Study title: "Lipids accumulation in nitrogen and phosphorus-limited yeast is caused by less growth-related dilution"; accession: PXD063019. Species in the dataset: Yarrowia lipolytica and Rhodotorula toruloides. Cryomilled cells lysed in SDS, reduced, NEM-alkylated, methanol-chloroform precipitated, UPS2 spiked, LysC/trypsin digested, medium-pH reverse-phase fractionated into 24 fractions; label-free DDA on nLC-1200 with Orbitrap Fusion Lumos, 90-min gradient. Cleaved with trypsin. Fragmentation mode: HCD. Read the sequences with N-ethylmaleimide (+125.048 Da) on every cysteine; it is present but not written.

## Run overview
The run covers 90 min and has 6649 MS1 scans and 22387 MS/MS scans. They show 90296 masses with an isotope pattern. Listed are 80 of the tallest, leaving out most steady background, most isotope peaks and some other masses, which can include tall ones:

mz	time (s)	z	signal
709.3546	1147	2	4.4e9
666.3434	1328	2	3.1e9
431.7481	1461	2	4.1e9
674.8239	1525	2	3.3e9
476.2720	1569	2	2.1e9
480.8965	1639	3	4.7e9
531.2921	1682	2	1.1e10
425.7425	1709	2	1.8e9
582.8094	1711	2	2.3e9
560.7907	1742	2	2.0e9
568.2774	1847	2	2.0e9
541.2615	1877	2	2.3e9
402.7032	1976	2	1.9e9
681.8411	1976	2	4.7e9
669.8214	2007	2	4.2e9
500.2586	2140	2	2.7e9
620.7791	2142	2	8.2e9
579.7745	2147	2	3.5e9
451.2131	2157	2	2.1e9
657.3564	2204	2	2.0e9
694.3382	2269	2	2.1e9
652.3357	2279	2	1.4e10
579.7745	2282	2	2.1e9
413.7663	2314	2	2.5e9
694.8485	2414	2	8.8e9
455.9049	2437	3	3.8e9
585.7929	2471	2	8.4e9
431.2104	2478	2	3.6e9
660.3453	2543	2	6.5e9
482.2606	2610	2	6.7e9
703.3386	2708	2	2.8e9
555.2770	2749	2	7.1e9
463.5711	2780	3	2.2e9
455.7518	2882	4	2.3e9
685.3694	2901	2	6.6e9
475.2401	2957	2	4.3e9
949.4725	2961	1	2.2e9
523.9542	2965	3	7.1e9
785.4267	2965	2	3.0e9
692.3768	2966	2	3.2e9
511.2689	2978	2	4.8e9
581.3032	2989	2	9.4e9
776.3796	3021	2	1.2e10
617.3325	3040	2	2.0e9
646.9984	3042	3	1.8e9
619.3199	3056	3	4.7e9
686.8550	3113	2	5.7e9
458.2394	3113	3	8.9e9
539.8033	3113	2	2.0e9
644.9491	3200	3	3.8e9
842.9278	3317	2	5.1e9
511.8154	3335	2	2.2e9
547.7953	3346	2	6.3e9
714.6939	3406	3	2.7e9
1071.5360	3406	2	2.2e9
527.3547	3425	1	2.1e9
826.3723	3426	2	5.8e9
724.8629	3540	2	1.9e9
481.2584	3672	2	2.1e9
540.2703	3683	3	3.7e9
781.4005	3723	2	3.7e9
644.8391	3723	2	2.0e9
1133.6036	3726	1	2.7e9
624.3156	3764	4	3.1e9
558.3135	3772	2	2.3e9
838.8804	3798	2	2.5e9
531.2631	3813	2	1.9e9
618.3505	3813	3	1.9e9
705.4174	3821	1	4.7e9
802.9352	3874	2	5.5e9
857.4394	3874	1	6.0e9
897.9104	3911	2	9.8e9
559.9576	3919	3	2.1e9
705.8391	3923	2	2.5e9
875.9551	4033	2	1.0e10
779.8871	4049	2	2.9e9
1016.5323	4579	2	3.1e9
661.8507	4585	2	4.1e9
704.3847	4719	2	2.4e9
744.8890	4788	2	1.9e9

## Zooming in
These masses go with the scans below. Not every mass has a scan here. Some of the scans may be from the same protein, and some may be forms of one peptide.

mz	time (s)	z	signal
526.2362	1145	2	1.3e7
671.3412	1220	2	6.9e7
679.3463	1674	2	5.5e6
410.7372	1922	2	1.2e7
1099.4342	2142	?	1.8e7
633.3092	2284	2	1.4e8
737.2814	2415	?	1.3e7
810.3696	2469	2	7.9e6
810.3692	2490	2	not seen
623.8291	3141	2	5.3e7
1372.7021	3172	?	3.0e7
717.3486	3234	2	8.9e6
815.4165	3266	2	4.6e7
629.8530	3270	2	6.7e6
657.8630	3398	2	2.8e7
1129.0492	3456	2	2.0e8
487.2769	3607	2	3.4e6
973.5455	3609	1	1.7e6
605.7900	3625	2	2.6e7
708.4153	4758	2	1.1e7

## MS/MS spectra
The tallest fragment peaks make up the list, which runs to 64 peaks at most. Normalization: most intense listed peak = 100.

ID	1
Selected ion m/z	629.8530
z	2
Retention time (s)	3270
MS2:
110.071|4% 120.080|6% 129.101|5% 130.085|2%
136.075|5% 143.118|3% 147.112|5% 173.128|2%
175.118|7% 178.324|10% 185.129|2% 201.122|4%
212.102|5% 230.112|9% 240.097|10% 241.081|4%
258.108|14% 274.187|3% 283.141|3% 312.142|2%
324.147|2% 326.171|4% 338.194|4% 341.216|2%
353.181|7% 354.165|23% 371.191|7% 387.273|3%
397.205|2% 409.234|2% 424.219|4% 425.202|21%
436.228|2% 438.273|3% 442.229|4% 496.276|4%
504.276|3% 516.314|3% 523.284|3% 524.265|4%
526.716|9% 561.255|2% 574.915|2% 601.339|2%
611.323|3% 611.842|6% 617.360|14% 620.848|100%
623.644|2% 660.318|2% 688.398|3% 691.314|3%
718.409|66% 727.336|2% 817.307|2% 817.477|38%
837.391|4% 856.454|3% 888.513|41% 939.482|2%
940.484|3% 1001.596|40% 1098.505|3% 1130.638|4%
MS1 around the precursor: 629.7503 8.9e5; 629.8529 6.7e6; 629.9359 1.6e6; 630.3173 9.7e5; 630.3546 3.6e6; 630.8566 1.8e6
Rank 1: QELAVTTEIVR [0.99]
From: BY PROTMAP: gi|472587362|gb|EMS24861.1| cellular morphogenesis-related protein [Rhodosporidium toruloides NP11] gi|647401291|emb|CDR47422.1| RHTO0S14e03532g1_1 [Rhodosporidium toruloides] (FGENESH: predicted gene_2.645, A0A0K3CAP3)
Assignments: 620.848 -> parent-H2O 2+ | 718.409 -> y(6) | 888.513 -> y(8) | 1001.596 -> y(9) | 817.477 -> y(7) | 354.165 -> b(3)-NH3 | 425.202 -> b(4)-NH3 | 617.360 -> y(5) | 258.108 -> b(2) | 240.097 -> b(2)-H2O | 230.112 -> a(2) | 175.118 -> y(1) | 353.181 -> b(3)-H2O | 371.191 -> b(3) | 424.219 -> b(4)-H2O | 241.081 -> b(2)-NH3 | 524.265 -> b(5)-NH3 | 201.122 -> int. VT | 442.229 -> b(4) | 1130.638 -> y(10) | 387.273 -> y(3) | 523.284 -> b(5)-H2O | 516.314 -> y(4) | 274.187 -> y(2) | 185.129 -> int. LA | 173.128 -> int. VT-CO

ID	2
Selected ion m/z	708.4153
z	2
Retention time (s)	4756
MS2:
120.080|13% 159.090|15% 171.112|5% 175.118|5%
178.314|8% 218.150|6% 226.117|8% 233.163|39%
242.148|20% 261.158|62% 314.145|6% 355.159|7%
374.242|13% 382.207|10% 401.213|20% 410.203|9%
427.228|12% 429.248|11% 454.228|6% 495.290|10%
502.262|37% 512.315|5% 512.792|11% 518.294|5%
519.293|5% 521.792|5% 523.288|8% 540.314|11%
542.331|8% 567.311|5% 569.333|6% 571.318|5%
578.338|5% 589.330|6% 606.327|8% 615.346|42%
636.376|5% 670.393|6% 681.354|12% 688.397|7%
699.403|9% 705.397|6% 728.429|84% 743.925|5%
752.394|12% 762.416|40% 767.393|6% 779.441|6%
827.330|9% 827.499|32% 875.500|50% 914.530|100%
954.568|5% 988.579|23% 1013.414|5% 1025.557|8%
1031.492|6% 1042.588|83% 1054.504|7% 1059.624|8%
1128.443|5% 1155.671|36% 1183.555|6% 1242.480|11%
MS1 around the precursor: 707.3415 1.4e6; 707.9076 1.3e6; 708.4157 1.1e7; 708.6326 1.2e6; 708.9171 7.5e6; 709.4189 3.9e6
Rank 1: FLIQSVIITPER [0.99]
From: PapD-like protein (FGENESH: predicted gene_14.173, A0A0K3CPZ4)
Assignments: 914.530 -> y(8) | 728.429 -> y(6) | 1042.588 -> y(9) | 261.158 -> b(2) | 615.346 -> y(5) | 233.163 -> a(2) | 502.262 -> y(4) | 1155.671 -> y(10) | 827.499 -> y(7) | 242.148 -> int. IQ | 401.213 -> y(3) | 374.242 -> b(3) | 120.080 -> imm(F) | 512.792 -> y(9)-H2O 2+ | 699.403 -> parent-H2O 2+ | 1025.557 -> y(9)-NH3 | 688.397 -> b(6) | 569.333 -> y(10)-H2O 2+ | 589.330 -> b(5) | 670.393 -> b(6)-H2O | 571.318 -> b(5)-H2O | 578.338 -> y(10) 2+ | 175.118 -> y(1) | 521.792 -> y(9) 2+

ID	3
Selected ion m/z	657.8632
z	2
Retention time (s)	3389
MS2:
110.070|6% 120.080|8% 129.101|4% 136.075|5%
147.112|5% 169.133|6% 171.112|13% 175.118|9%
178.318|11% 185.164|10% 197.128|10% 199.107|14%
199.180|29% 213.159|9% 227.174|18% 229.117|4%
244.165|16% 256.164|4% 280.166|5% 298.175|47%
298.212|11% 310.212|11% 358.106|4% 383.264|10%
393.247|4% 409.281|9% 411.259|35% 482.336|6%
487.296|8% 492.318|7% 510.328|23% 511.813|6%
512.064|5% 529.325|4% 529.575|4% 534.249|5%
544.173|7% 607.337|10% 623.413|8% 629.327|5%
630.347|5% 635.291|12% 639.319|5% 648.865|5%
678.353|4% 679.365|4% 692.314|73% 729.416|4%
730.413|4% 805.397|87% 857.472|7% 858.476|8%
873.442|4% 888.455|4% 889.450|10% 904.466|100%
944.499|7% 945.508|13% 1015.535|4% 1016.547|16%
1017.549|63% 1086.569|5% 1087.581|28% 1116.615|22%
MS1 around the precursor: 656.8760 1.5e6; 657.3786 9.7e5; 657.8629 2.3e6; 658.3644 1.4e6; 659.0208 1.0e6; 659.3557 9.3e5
Rank 1: TPVIVIGTNNMR [0.99]
From: Uncharacterized protein (FGENESH: predicted gene_2.503, A0A0K3C9B2)
Assignments: 904.466 -> y(8) | 805.397 -> y(7) | 692.314 -> y(6) | 1017.549 -> y(9) | 298.175 -> b(3) | 411.259 -> b(4) | 510.328 -> b(5) | 1116.615 -> y(10) | 199.107 -> b(2) | 171.112 -> a(2) | 635.291 -> y(5) | 310.212 -> int. PVI | 383.264 -> a(4) | 197.128 -> int. PV | 185.164 -> int. VI-CO | 607.337 -> y(11) 2+ | 409.281 -> int. PVIV | 213.159 -> int. VI | 175.118 -> y(1) | 623.413 -> b(6) | 492.318 -> b(5)-H2O | 482.336 -> a(5) | 169.133 -> int. PV-CO | 280.166 -> b(3)-H2O | 534.249 -> y(4) | 393.247 -> b(4)-H2O

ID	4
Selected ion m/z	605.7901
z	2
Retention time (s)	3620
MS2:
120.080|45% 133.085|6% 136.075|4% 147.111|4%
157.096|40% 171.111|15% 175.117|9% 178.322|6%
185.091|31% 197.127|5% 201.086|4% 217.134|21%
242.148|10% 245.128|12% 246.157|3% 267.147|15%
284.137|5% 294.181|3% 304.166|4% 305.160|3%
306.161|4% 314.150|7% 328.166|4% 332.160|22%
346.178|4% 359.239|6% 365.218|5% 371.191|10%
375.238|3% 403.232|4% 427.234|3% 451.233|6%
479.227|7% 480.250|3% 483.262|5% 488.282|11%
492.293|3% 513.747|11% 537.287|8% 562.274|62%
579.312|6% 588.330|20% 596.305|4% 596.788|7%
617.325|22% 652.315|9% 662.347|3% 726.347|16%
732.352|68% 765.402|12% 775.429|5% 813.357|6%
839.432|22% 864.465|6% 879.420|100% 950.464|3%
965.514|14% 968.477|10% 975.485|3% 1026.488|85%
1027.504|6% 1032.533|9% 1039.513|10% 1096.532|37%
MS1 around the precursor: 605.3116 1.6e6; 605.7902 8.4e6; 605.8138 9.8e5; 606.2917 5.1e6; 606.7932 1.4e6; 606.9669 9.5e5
Rank 1: SPFFDEELAR [0.99]
From: Fucosyltransferase (FGENESH: predicted gene_14.193, A0A0K3CQ40)
Assignments: 879.420 -> y(7) | 1026.488 -> y(8) | 732.352 -> y(6) | 562.274 -> y(9) 2+ | 120.080 -> imm(F) | 157.096 -> a(2) | 185.091 -> b(2) | 332.160 -> b(3) | 617.325 -> y(5) | 217.134 -> int. PF-CO | 245.128 -> int. PF | 488.282 -> y(4) | 513.747 -> y(8) 2+ | 175.117 -> y(1) | 596.788 -> parent-H2O 2+ | 479.227 -> b(4) | 314.150 -> b(3)-H2O | 359.239 -> y(3) | 451.233 -> a(4) | 304.166 -> a(3) | 246.157 -> y(2)

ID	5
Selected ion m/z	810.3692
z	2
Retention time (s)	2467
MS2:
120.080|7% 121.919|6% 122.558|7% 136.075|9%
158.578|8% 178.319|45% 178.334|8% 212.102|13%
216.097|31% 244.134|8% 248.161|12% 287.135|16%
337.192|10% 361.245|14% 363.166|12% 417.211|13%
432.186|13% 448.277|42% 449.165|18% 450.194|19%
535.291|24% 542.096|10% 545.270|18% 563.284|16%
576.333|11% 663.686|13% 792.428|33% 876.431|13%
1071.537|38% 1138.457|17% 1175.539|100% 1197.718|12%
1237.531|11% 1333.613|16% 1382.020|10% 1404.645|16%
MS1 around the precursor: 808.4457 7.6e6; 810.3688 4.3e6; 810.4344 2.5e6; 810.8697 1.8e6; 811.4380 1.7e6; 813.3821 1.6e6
Rank 1: TNASAPSDLSTTCAR [0.90]
From: Uncharacterized protein (FGENESH: predicted gene_6.268, A0A0K3CG40)
Assignments: 1175.539 -> y(10) | 216.097 -> b(2) | 287.135 -> b(3) | 1404.645 -> y(13) | 1333.613 -> y(12) | 876.431 -> y(7)

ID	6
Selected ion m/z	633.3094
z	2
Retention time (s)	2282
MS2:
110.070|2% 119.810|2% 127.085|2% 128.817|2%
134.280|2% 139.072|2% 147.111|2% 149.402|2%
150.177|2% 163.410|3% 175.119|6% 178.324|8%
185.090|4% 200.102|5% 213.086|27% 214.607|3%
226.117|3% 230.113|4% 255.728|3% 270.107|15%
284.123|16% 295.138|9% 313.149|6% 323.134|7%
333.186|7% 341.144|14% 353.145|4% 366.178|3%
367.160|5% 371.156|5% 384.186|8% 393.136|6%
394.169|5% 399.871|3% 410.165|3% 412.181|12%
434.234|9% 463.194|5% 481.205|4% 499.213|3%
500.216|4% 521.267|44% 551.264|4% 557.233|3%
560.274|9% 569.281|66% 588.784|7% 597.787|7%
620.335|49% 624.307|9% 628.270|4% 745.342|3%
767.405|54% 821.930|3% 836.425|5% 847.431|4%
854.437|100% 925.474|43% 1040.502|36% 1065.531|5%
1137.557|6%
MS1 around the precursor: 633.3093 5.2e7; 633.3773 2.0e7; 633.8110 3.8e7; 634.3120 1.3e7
Rank 1: AGPDASFVSTSAR [0.99]
From: PapD-like protein (FGENESH: predicted gene_14.173, A0A0K3CPZ4)
Assignments: 854.437 -> y(8) | 569.281 -> y(11) 2+ | 767.405 -> y(7) | 620.335 -> y(6) | 521.267 -> y(5) | 925.474 -> y(9) | 1040.502 -> y(10) | 213.086 -> int. PD | 284.123 -> int. PDA | 270.107 -> int. GPD | 341.144 -> b(4) | 412.181 -> b(5) | 560.274 -> y(11)-H2O 2+ | 434.234 -> y(4) | 624.307 -> parent-H2O 2+ | 384.186 -> a(5) | 588.784 -> y(12)-H2O 2+ | 333.186 -> y(3) | 597.787 -> y(12) 2+ | 323.134 -> b(4)-H2O | 1137.557 -> y(11) | 175.119 -> y(1) | 313.149 -> a(4) | 394.169 -> b(5)-H2O | 371.156 -> int. PDAS | 836.425 -> y(8)-H2O | 628.270 -> b(7)-H2O | 185.090 -> int. PD-CO | 481.205 -> b(6)-H2O | 499.213 -> b(6) | 226.117 -> b(3) | 745.342 -> b(8)

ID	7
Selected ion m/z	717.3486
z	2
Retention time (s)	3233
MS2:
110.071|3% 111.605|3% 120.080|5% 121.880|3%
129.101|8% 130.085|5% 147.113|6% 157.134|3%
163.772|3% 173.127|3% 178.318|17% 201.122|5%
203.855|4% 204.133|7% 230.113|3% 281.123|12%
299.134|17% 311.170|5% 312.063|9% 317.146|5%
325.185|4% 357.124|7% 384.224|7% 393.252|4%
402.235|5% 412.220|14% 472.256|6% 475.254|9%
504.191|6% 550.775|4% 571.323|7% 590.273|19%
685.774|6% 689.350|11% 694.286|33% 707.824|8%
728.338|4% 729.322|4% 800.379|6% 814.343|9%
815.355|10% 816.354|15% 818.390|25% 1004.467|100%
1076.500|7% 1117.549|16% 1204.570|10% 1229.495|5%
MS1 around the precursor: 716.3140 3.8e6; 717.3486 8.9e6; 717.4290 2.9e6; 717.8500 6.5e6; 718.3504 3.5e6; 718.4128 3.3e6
Rank 1: GATSIWEVDGAEAK [0.99]
From: MYST-type HAT domain-containing protein (FGENESH: predicted gene_14.65, A0A0K3CLX1)
Assignments: 1004.467 -> y(9) | 818.390 -> y(8) | 590.273 -> y(6) | 299.134 -> b(4)-H2O | 1117.549 -> y(10) | 412.220 -> b(5)-H2O | 689.350 -> y(7) | 1204.570 -> y(11) | 475.254 -> y(5) | 129.101 -> y(1)-H2O | 147.113 -> y(1) | 800.379 -> y(8)-H2O | 130.085 -> y(1)-NH3 | 201.122 -> y(2)-NH3 | 317.146 -> b(4) | 550.775 -> y(10)-NH3 2+ | 230.113 -> b(3)

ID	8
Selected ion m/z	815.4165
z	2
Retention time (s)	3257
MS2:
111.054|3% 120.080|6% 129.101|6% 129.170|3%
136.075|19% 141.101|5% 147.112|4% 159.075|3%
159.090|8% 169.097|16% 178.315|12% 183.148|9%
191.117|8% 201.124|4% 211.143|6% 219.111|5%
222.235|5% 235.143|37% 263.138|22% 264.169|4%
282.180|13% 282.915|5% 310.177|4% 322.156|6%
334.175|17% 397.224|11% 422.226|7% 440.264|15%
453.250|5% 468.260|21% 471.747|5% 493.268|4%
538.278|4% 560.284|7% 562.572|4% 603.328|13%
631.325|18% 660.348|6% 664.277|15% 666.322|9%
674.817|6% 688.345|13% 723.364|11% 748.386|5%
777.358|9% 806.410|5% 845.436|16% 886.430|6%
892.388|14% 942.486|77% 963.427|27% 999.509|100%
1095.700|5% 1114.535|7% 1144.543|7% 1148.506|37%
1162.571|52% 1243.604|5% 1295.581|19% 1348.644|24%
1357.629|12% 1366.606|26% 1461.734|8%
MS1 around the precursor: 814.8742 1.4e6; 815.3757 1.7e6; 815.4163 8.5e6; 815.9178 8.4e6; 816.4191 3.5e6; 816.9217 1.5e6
Rank 1: APIWYGPPPSAASTSK [0.99]
From: Uncharacterized protein (FGENESH: predicted gene_6.138, A0A0K3CFR7)
Assignments: 999.509 -> y(11) | 942.486 -> y(10) | 1162.571 -> y(12) | 1348.644 -> y(13) | 468.260 -> b(4) | 136.075 -> imm(Y) | 631.325 -> b(5) | 845.436 -> y(9) | 169.097 -> b(2) | 440.264 -> a(4) | 603.328 -> a(5) | 688.345 -> b(6) | 282.180 -> b(3) | 397.224 -> int. PIW | 183.148 -> int. PI-CO | 666.322 -> y(13)-NH3 2+ | 1461.734 -> y(14) | 159.090 -> imm(W) | 560.284 -> int. PIWY | 422.226 -> y(4) | 129.101 -> y(1)-H2O | 660.348 -> a(6) | 211.143 -> int. PI | 806.410 -> parent-H2O 2+ | 748.386 -> y(8) | 471.747 -> y(10) 2+ | 141.101 -> a(2) | 264.169 -> b(3)-H2O | 147.112 -> y(1) | 159.075 -> int. SA

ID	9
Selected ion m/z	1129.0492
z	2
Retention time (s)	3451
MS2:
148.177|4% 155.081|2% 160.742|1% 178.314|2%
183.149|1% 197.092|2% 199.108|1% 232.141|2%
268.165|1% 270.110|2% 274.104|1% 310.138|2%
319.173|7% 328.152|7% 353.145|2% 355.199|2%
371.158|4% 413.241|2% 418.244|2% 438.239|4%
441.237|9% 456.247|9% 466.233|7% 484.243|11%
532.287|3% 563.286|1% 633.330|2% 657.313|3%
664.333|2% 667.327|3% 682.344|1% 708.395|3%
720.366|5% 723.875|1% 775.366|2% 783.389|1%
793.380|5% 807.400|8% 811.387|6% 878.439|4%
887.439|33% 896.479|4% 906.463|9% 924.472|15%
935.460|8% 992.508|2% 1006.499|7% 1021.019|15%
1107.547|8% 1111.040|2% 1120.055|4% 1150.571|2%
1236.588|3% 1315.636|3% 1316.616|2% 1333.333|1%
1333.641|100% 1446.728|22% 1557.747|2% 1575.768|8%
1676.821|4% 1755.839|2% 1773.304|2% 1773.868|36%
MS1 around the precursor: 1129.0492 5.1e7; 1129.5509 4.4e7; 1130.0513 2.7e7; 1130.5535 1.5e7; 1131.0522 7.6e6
Rank 1: TDGPLPTELPETAQSSTNVSGR [0.99]
From: rRNA-processing protein (RHTO0S_24e01618g, A0A061BIP1)
Assignments: 1333.641 -> y(13) | 1773.868 -> y(17) | 887.439 -> y(17) 2+ | 1446.728 -> y(14) | 1021.019 -> y(20) 2+ | 924.472 -> b(9) | 484.243 -> b(5) | 456.247 -> a(5) | 906.463 -> b(9)-H2O | 441.237 -> int. LPTE | 807.400 -> y(8) | 935.460 -> y(9) | 1107.547 -> y(11) | 1575.768 -> y(15) | 1006.499 -> y(10) | 466.233 -> b(5)-H2O | 328.152 -> int. PTE | 319.173 -> y(3) | 811.387 -> b(8) | 720.366 -> y(7) | 793.380 -> b(8)-H2O | 371.158 -> b(4) | 1120.055 -> parent-H2O 2+ | 896.479 -> a(9) | 878.439 -> y(17)-H2O 2+ | 1676.821 -> y(16) | 1315.636 -> y(13)-H2O | 1236.588 -> y(12) | 667.327 -> y(13) 2+ | 532.287 -> y(5) | 353.145 -> b(4)-H2O | 633.330 -> y(6) | 992.508 -> y(19) 2+ | 155.081 -> int. GP | 1150.571 -> b(11) | 664.333 -> b(7)-H2O | 1316.616 -> y(13)-NH3 | 270.110 -> int. DGP | 418.244 -> y(4) | 1557.747 -> y(15)-H2O | 232.141 -> y(2) | 268.165 -> int. GPL | 682.344 -> b(7) | 199.108 -> int. PT | 274.104 -> b(3) | 563.286 -> b(6)-H2O | 783.389 -> a(8)

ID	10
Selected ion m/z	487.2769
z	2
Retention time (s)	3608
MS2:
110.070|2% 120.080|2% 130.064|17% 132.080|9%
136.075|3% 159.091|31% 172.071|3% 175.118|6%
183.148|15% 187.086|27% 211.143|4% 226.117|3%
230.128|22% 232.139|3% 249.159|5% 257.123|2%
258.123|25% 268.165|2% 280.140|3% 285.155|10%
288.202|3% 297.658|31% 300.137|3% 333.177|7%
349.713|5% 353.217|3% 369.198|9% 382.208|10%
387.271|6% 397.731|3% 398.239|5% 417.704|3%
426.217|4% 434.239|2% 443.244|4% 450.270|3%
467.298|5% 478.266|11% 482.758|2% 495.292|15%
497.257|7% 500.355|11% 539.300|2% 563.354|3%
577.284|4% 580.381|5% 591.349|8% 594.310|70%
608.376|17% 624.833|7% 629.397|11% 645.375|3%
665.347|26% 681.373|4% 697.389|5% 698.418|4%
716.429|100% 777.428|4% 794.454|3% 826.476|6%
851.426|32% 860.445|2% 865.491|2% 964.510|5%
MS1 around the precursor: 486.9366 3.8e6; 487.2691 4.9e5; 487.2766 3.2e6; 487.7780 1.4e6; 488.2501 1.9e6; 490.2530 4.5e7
Rank 1: AWSELVIR [0.99]
From: Uncharacterized protein (Rt10032_c08g3505, A0A511KGI9)
Assignments: 716.429 -> y(6) | 159.091 -> imm(W) | 258.123 -> b(2) | 230.128 -> a(2) | 500.355 -> y(4) | 629.397 -> y(5) | 478.266 -> parent-H2O 2+ | 175.118 -> y(1) | 387.271 -> y(3) | 349.713 -> y(6)-H2O 2+ | 443.244 -> y(7)-NH3 2+ | 698.418 -> y(6)-H2O | 288.202 -> y(2)

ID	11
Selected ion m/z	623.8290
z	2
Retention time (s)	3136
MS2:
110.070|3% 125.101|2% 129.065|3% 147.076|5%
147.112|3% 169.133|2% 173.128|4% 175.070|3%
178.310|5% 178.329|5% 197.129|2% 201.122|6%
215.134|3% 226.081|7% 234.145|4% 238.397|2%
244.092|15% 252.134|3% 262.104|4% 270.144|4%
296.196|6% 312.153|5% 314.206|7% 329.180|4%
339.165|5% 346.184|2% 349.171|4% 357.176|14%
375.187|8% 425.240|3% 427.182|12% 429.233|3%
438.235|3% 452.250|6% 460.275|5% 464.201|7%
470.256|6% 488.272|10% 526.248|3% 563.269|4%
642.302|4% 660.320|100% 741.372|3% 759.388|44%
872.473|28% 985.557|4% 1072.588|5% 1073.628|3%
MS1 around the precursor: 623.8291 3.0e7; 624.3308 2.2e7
Rank 1: SSSLLVPVDDSK [0.99]
From: BY PROTMAP: gi|472582150|gb|EMS19846.1| Phox-like domain-containing protein [Rhodosporidium toruloides NP11] gi|647399748|emb|CDR44739.1| RHTO0S09e08174g1_1 [Rhodosporidium toruloides] (FGENESH: predicted gene_11.6, A0A0K3CJ04)
Assignments: 660.320 -> y(6) | 759.388 -> y(7) | 872.473 -> y(8) | 244.092 -> b(3)-H2O | 357.176 -> b(4)-H2O | 427.182 -> int. PVDD | 488.272 -> b(5) | 375.187 -> b(4) | 464.201 -> y(4) | 314.206 -> int. SLL | 470.256 -> b(5)-H2O | 296.196 -> int. VPV | 201.122 -> int. SL | 147.076 -> a(2) | 312.153 -> int. PVD | 1072.588 -> y(10) | 460.275 -> a(5) | 173.128 -> int. SL-CO | 563.269 -> y(5) | 349.171 -> y(3) | 262.104 -> b(3) | 985.557 -> y(9) | 234.145 -> y(2) | 741.372 -> y(7)-H2O | 175.070 -> b(2) | 147.112 -> y(1) | 197.129 -> int. VP | 169.133 -> int. VP-CO

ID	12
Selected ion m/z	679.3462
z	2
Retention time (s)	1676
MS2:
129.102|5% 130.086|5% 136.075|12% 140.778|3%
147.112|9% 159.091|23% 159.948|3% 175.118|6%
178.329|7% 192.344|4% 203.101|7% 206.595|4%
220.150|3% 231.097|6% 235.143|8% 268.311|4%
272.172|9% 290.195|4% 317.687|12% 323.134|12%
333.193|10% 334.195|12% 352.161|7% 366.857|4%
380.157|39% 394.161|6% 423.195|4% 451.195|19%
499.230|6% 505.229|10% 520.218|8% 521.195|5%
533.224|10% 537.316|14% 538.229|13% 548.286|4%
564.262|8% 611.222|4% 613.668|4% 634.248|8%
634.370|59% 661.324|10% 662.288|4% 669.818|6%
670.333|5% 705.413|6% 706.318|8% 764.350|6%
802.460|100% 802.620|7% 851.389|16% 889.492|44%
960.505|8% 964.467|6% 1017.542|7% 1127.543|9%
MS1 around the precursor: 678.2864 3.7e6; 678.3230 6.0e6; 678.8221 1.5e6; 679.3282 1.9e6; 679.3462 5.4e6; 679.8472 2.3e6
Rank 1: EPNGASPAPPPAPR [0.99]
From: MYST-type HAT domain-containing protein (FGENESH: predicted gene_14.65, A0A0K3CLX1)
Assignments: 802.460 -> y(8) | 634.370 -> y(6) | 889.492 -> y(9) | 380.157 -> b(4)-H2O | 451.195 -> b(5)-H2O | 537.316 -> y(5) | 538.229 -> b(6)-H2O | 323.134 -> b(3)-H2O | 272.172 -> y(2) | 706.318 -> b(8)-H2O | 1017.542 -> y(11) | 705.413 -> y(7) | 175.118 -> y(1)

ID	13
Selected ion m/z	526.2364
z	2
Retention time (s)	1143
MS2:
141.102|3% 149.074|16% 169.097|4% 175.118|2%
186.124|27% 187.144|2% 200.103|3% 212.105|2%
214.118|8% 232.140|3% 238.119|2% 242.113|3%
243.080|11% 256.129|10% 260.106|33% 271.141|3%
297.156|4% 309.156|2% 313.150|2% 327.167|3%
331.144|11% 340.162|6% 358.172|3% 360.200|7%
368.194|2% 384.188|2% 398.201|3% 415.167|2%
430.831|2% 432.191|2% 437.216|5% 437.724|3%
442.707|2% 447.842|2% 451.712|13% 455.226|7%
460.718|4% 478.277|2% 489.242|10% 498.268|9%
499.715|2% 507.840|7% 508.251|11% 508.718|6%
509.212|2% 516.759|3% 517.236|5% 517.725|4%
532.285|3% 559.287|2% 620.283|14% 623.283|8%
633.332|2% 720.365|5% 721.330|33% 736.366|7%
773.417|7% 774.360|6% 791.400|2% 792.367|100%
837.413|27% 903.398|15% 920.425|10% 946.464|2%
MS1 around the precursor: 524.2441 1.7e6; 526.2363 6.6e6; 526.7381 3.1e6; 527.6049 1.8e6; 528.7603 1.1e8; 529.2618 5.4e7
Rank 1: MQATMEQGR [0.99]
From: Small-subunit processome (AAT19DRAFT_14127, A0A2T0AAR3)
Assignments: 792.367 -> y(7) | 721.330 -> y(6) | 260.106 -> b(2) | 903.398 -> y(8)-NH3 | 620.283 -> y(5) | 451.712 -> y(8)-H2O 2+ | 331.144 -> b(3) | 243.080 -> b(2)-NH3 | 489.242 -> y(4) | 920.425 -> y(8) | 360.200 -> y(3) | 774.360 -> y(7)-H2O | 517.236 -> parent-H2O 2+ | 517.725 -> parent-NH3 2+ | 460.718 -> y(8) 2+ | 200.103 -> int. QA | 232.140 -> y(2) | 432.191 -> b(4) | 415.167 -> b(4)-NH3 | 175.118 -> y(1)

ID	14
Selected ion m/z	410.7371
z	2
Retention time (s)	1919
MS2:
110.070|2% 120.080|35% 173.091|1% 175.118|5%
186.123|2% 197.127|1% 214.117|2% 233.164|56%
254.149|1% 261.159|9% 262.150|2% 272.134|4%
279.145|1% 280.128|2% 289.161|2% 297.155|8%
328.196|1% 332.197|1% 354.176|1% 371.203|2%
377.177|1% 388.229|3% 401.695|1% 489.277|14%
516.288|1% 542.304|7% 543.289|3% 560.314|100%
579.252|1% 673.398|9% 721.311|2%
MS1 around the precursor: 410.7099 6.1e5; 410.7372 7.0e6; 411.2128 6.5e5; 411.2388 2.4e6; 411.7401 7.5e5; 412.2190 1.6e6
Rank 1: FIATVNR [0.99]
From: Pyrroline-5-carboxylate reductase (AAT19DRAFT_13432, A0A2T0AEI1)
Assignments: 560.314 -> y(5) | 233.164 -> a(2) | 120.080 -> imm(F) | 489.277 -> y(4) | 261.159 -> b(2) | 673.398 -> y(6) | 542.304 -> y(5)-H2O | 175.118 -> y(1) | 272.134 -> y(2)-NH3 | 388.229 -> y(3) | 543.289 -> y(5)-NH3 | 186.123 -> int. VN-CO | 214.117 -> int. VN | 289.161 -> y(2) | 371.203 -> y(3)-NH3 | 332.197 -> b(3) | 173.091 -> int. AT | 328.196 -> y(6)-H2O 2+

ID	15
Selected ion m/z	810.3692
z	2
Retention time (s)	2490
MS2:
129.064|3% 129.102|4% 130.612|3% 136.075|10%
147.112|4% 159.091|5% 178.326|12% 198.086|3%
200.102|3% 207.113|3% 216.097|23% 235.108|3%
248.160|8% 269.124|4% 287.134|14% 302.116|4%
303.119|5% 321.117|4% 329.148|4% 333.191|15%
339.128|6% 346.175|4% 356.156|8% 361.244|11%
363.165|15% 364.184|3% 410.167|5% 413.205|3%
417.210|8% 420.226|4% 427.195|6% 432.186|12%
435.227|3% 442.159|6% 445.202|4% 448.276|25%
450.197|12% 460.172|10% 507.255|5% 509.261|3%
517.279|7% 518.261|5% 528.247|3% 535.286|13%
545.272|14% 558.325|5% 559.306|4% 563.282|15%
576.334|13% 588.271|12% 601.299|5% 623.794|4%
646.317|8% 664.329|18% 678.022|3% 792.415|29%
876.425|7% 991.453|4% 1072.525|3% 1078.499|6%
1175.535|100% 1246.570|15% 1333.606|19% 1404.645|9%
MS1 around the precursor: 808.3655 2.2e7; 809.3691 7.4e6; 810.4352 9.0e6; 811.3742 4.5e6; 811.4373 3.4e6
The same precursor as scan 5 and at about the same time. Recurring here: that scan's b(2), b(3), y(7), y(10), y(12) and y(13).
Rank 1: TNASAPSDLSTTCAR [0.99]
From: Uncharacterized protein (FGENESH: predicted gene_6.268, A0A0K3CG40)
Assignments: 1175.535 -> y(10) | 216.097 -> b(2) | 1333.606 -> y(12) | 1246.570 -> y(11) | 287.134 -> b(3) | 588.271 -> y(10) 2+ | 1404.645 -> y(13) | 417.210 -> a(5) | 356.156 -> b(4)-H2O | 876.425 -> y(7) | 427.195 -> b(5)-H2O | 991.453 -> y(8) | 445.202 -> b(5) | 269.124 -> b(3)-H2O | 623.794 -> y(11) 2+ | 198.086 -> b(2)-H2O | 413.205 -> int. PSDL

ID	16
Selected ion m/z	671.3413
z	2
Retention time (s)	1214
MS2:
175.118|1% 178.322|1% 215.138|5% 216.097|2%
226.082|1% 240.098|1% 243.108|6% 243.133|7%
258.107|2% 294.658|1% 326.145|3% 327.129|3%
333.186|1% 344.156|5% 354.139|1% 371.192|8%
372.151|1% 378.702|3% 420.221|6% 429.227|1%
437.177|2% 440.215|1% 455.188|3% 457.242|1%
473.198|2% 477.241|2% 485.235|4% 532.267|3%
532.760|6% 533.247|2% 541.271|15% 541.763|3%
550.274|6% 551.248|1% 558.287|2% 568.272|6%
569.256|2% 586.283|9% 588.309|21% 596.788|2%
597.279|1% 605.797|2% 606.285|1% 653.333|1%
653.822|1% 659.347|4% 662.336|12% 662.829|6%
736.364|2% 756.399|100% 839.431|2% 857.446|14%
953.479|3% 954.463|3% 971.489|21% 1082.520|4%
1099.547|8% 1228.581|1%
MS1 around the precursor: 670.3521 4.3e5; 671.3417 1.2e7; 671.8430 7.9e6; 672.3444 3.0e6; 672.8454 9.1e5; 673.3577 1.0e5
Rank 1: IEQNTPAPASSAR [0.99]
From: PapD-like protein (FGENESH: predicted gene_14.173, A0A0K3CPZ4)
Assignments: 756.399 -> y(8) | 588.309 -> y(6) | 971.489 -> y(10) | 541.271 -> y(11)-H2O 2+ | 857.446 -> y(9) | 662.336 -> parent-H2O 2+ | 586.283 -> b(5) | 371.192 -> b(3) | 1099.547 -> y(11) | 243.133 -> b(2) | 662.829 -> parent-NH3 2+ | 243.108 -> int. QN | 420.221 -> y(4) | 568.272 -> b(5)-H2O | 550.274 -> y(11) 2+ | 215.138 -> a(2) | 344.156 -> int. QNT | 485.235 -> b(4) | 1082.520 -> y(11)-NH3 | 659.347 -> y(7) | 378.702 -> y(8) 2+ | 953.479 -> y(10)-H2O | 541.763 -> y(11)-NH3 2+ | 954.463 -> y(10)-NH3 | 326.145 -> int. QNT-H2O | 558.287 -> a(5) | 569.256 -> b(5)-NH3 | 216.097 -> int. NT | 473.198 -> int. EQNT | 258.107 -> int. EQ | 736.364 -> b(7)-H2O | 477.241 -> y(10)-H2O 2+ | 605.797 -> y(12)-H2O 2+ | 839.431 -> y(9)-H2O | 354.139 -> int. EQN-H2O | 333.186 -> y(3) | 240.098 -> int. EQ-H2O | 175.118 -> y(1) | 372.151 -> int. EQN | 429.227 -> y(9) 2+ | 606.285 -> y(12)-NH3 2+ | 1228.581 -> y(12) | 457.242 -> a(4) | 294.658 -> y(6) 2+

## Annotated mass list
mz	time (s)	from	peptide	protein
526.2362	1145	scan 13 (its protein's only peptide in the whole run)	MQATMEQGR	Small-subunit processome (A0A2T0AAR3) (rests on one peptide)
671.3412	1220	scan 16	IEQNTPAPASSAR	PapD-like protein (A0A0K3CPZ4)
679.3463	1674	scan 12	EPNGASPAPPPAPR	MYST-type HAT domain-containing protein (A0A0K3CLX1)
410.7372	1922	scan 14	FIATVNR	Pyrroline-5-carboxylate reductase (A0A2T0AEI1)
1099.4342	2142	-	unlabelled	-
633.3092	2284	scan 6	AGPDASFVSTSAR	PapD-like protein (A0A0K3CPZ4)
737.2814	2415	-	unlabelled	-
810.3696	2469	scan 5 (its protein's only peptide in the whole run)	TNASAPSDLSTTCAR	Uncharacterized protein (A0A0K3CG40) (rests on one peptide)
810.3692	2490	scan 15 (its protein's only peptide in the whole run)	TNASAPSDLSTTCAR	Uncharacterized protein (A0A0K3CG40) (rests on one peptide)
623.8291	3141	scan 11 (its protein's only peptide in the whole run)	SSSLLVPVDDSK	BY PROTMAP: gi|472582150|gb|EMS19846.1| Phox-like domain-containing protein [Rhodosporidium toruloides NP11] gi|647399748|emb|CDR44739.1| RHTO0S09e08174g1_1 [Rhodosporidium toruloides] (A0A0K3CJ04) (rests on one peptide)
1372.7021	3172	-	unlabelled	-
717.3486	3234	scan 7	GATSIWEVDGAEAK	MYST-type HAT domain-containing protein (A0A0K3CLX1)
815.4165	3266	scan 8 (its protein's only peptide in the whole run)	APIWYGPPPSAASTSK	Uncharacterized protein (A0A0K3CFR7) (rests on one peptide)
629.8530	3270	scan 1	QELAVTTEIVR	BY PROTMAP: gi|472587362|gb|EMS24861.1| cellular morphogenesis-related protein [Rhodosporidium toruloides NP11] gi|647401291|emb|CDR47422.1| RHTO0S14e03532g1_1 [Rhodosporidium toruloides] (A0A0K3CAP3)
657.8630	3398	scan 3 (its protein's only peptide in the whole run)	TPVIVIGTNNMR	Uncharacterized protein (A0A0K3C9B2) (rests on one peptide)
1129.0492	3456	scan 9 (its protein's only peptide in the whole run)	TDGPLPTELPETAQSSTNVSGR	rRNA-processing protein (A0A061BIP1) (rests on one peptide)
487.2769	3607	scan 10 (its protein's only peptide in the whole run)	AWSELVIR	Uncharacterized protein (A0A511KGI9) (rests on one peptide)
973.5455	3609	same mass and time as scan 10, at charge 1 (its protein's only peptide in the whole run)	AWSELVIR	Uncharacterized protein (A0A511KGI9) (rests on one peptide)
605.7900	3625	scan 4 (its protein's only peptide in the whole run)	SPFFDEELAR	Fucosyltransferase (A0A0K3CQ40) (rests on one peptide)
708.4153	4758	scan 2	FLIQSVIITPER	PapD-like protein (A0A0K3CPZ4)

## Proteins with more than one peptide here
- Scans 2, 6 and 16: 3 peptides of PapD-like protein (FGENESH: predicted gene_14.173, A0A0K3CPZ4). These scans cover residues 85-96, 156-168 and 241-253 of its 352 residues.
- Scans 7 and 12: 2 peptides of MYST-type HAT domain-containing protein (FGENESH: predicted gene_14.65, A0A0K3CLX1). These scans cover residues 50-63 and 413-426 of its 722 residues.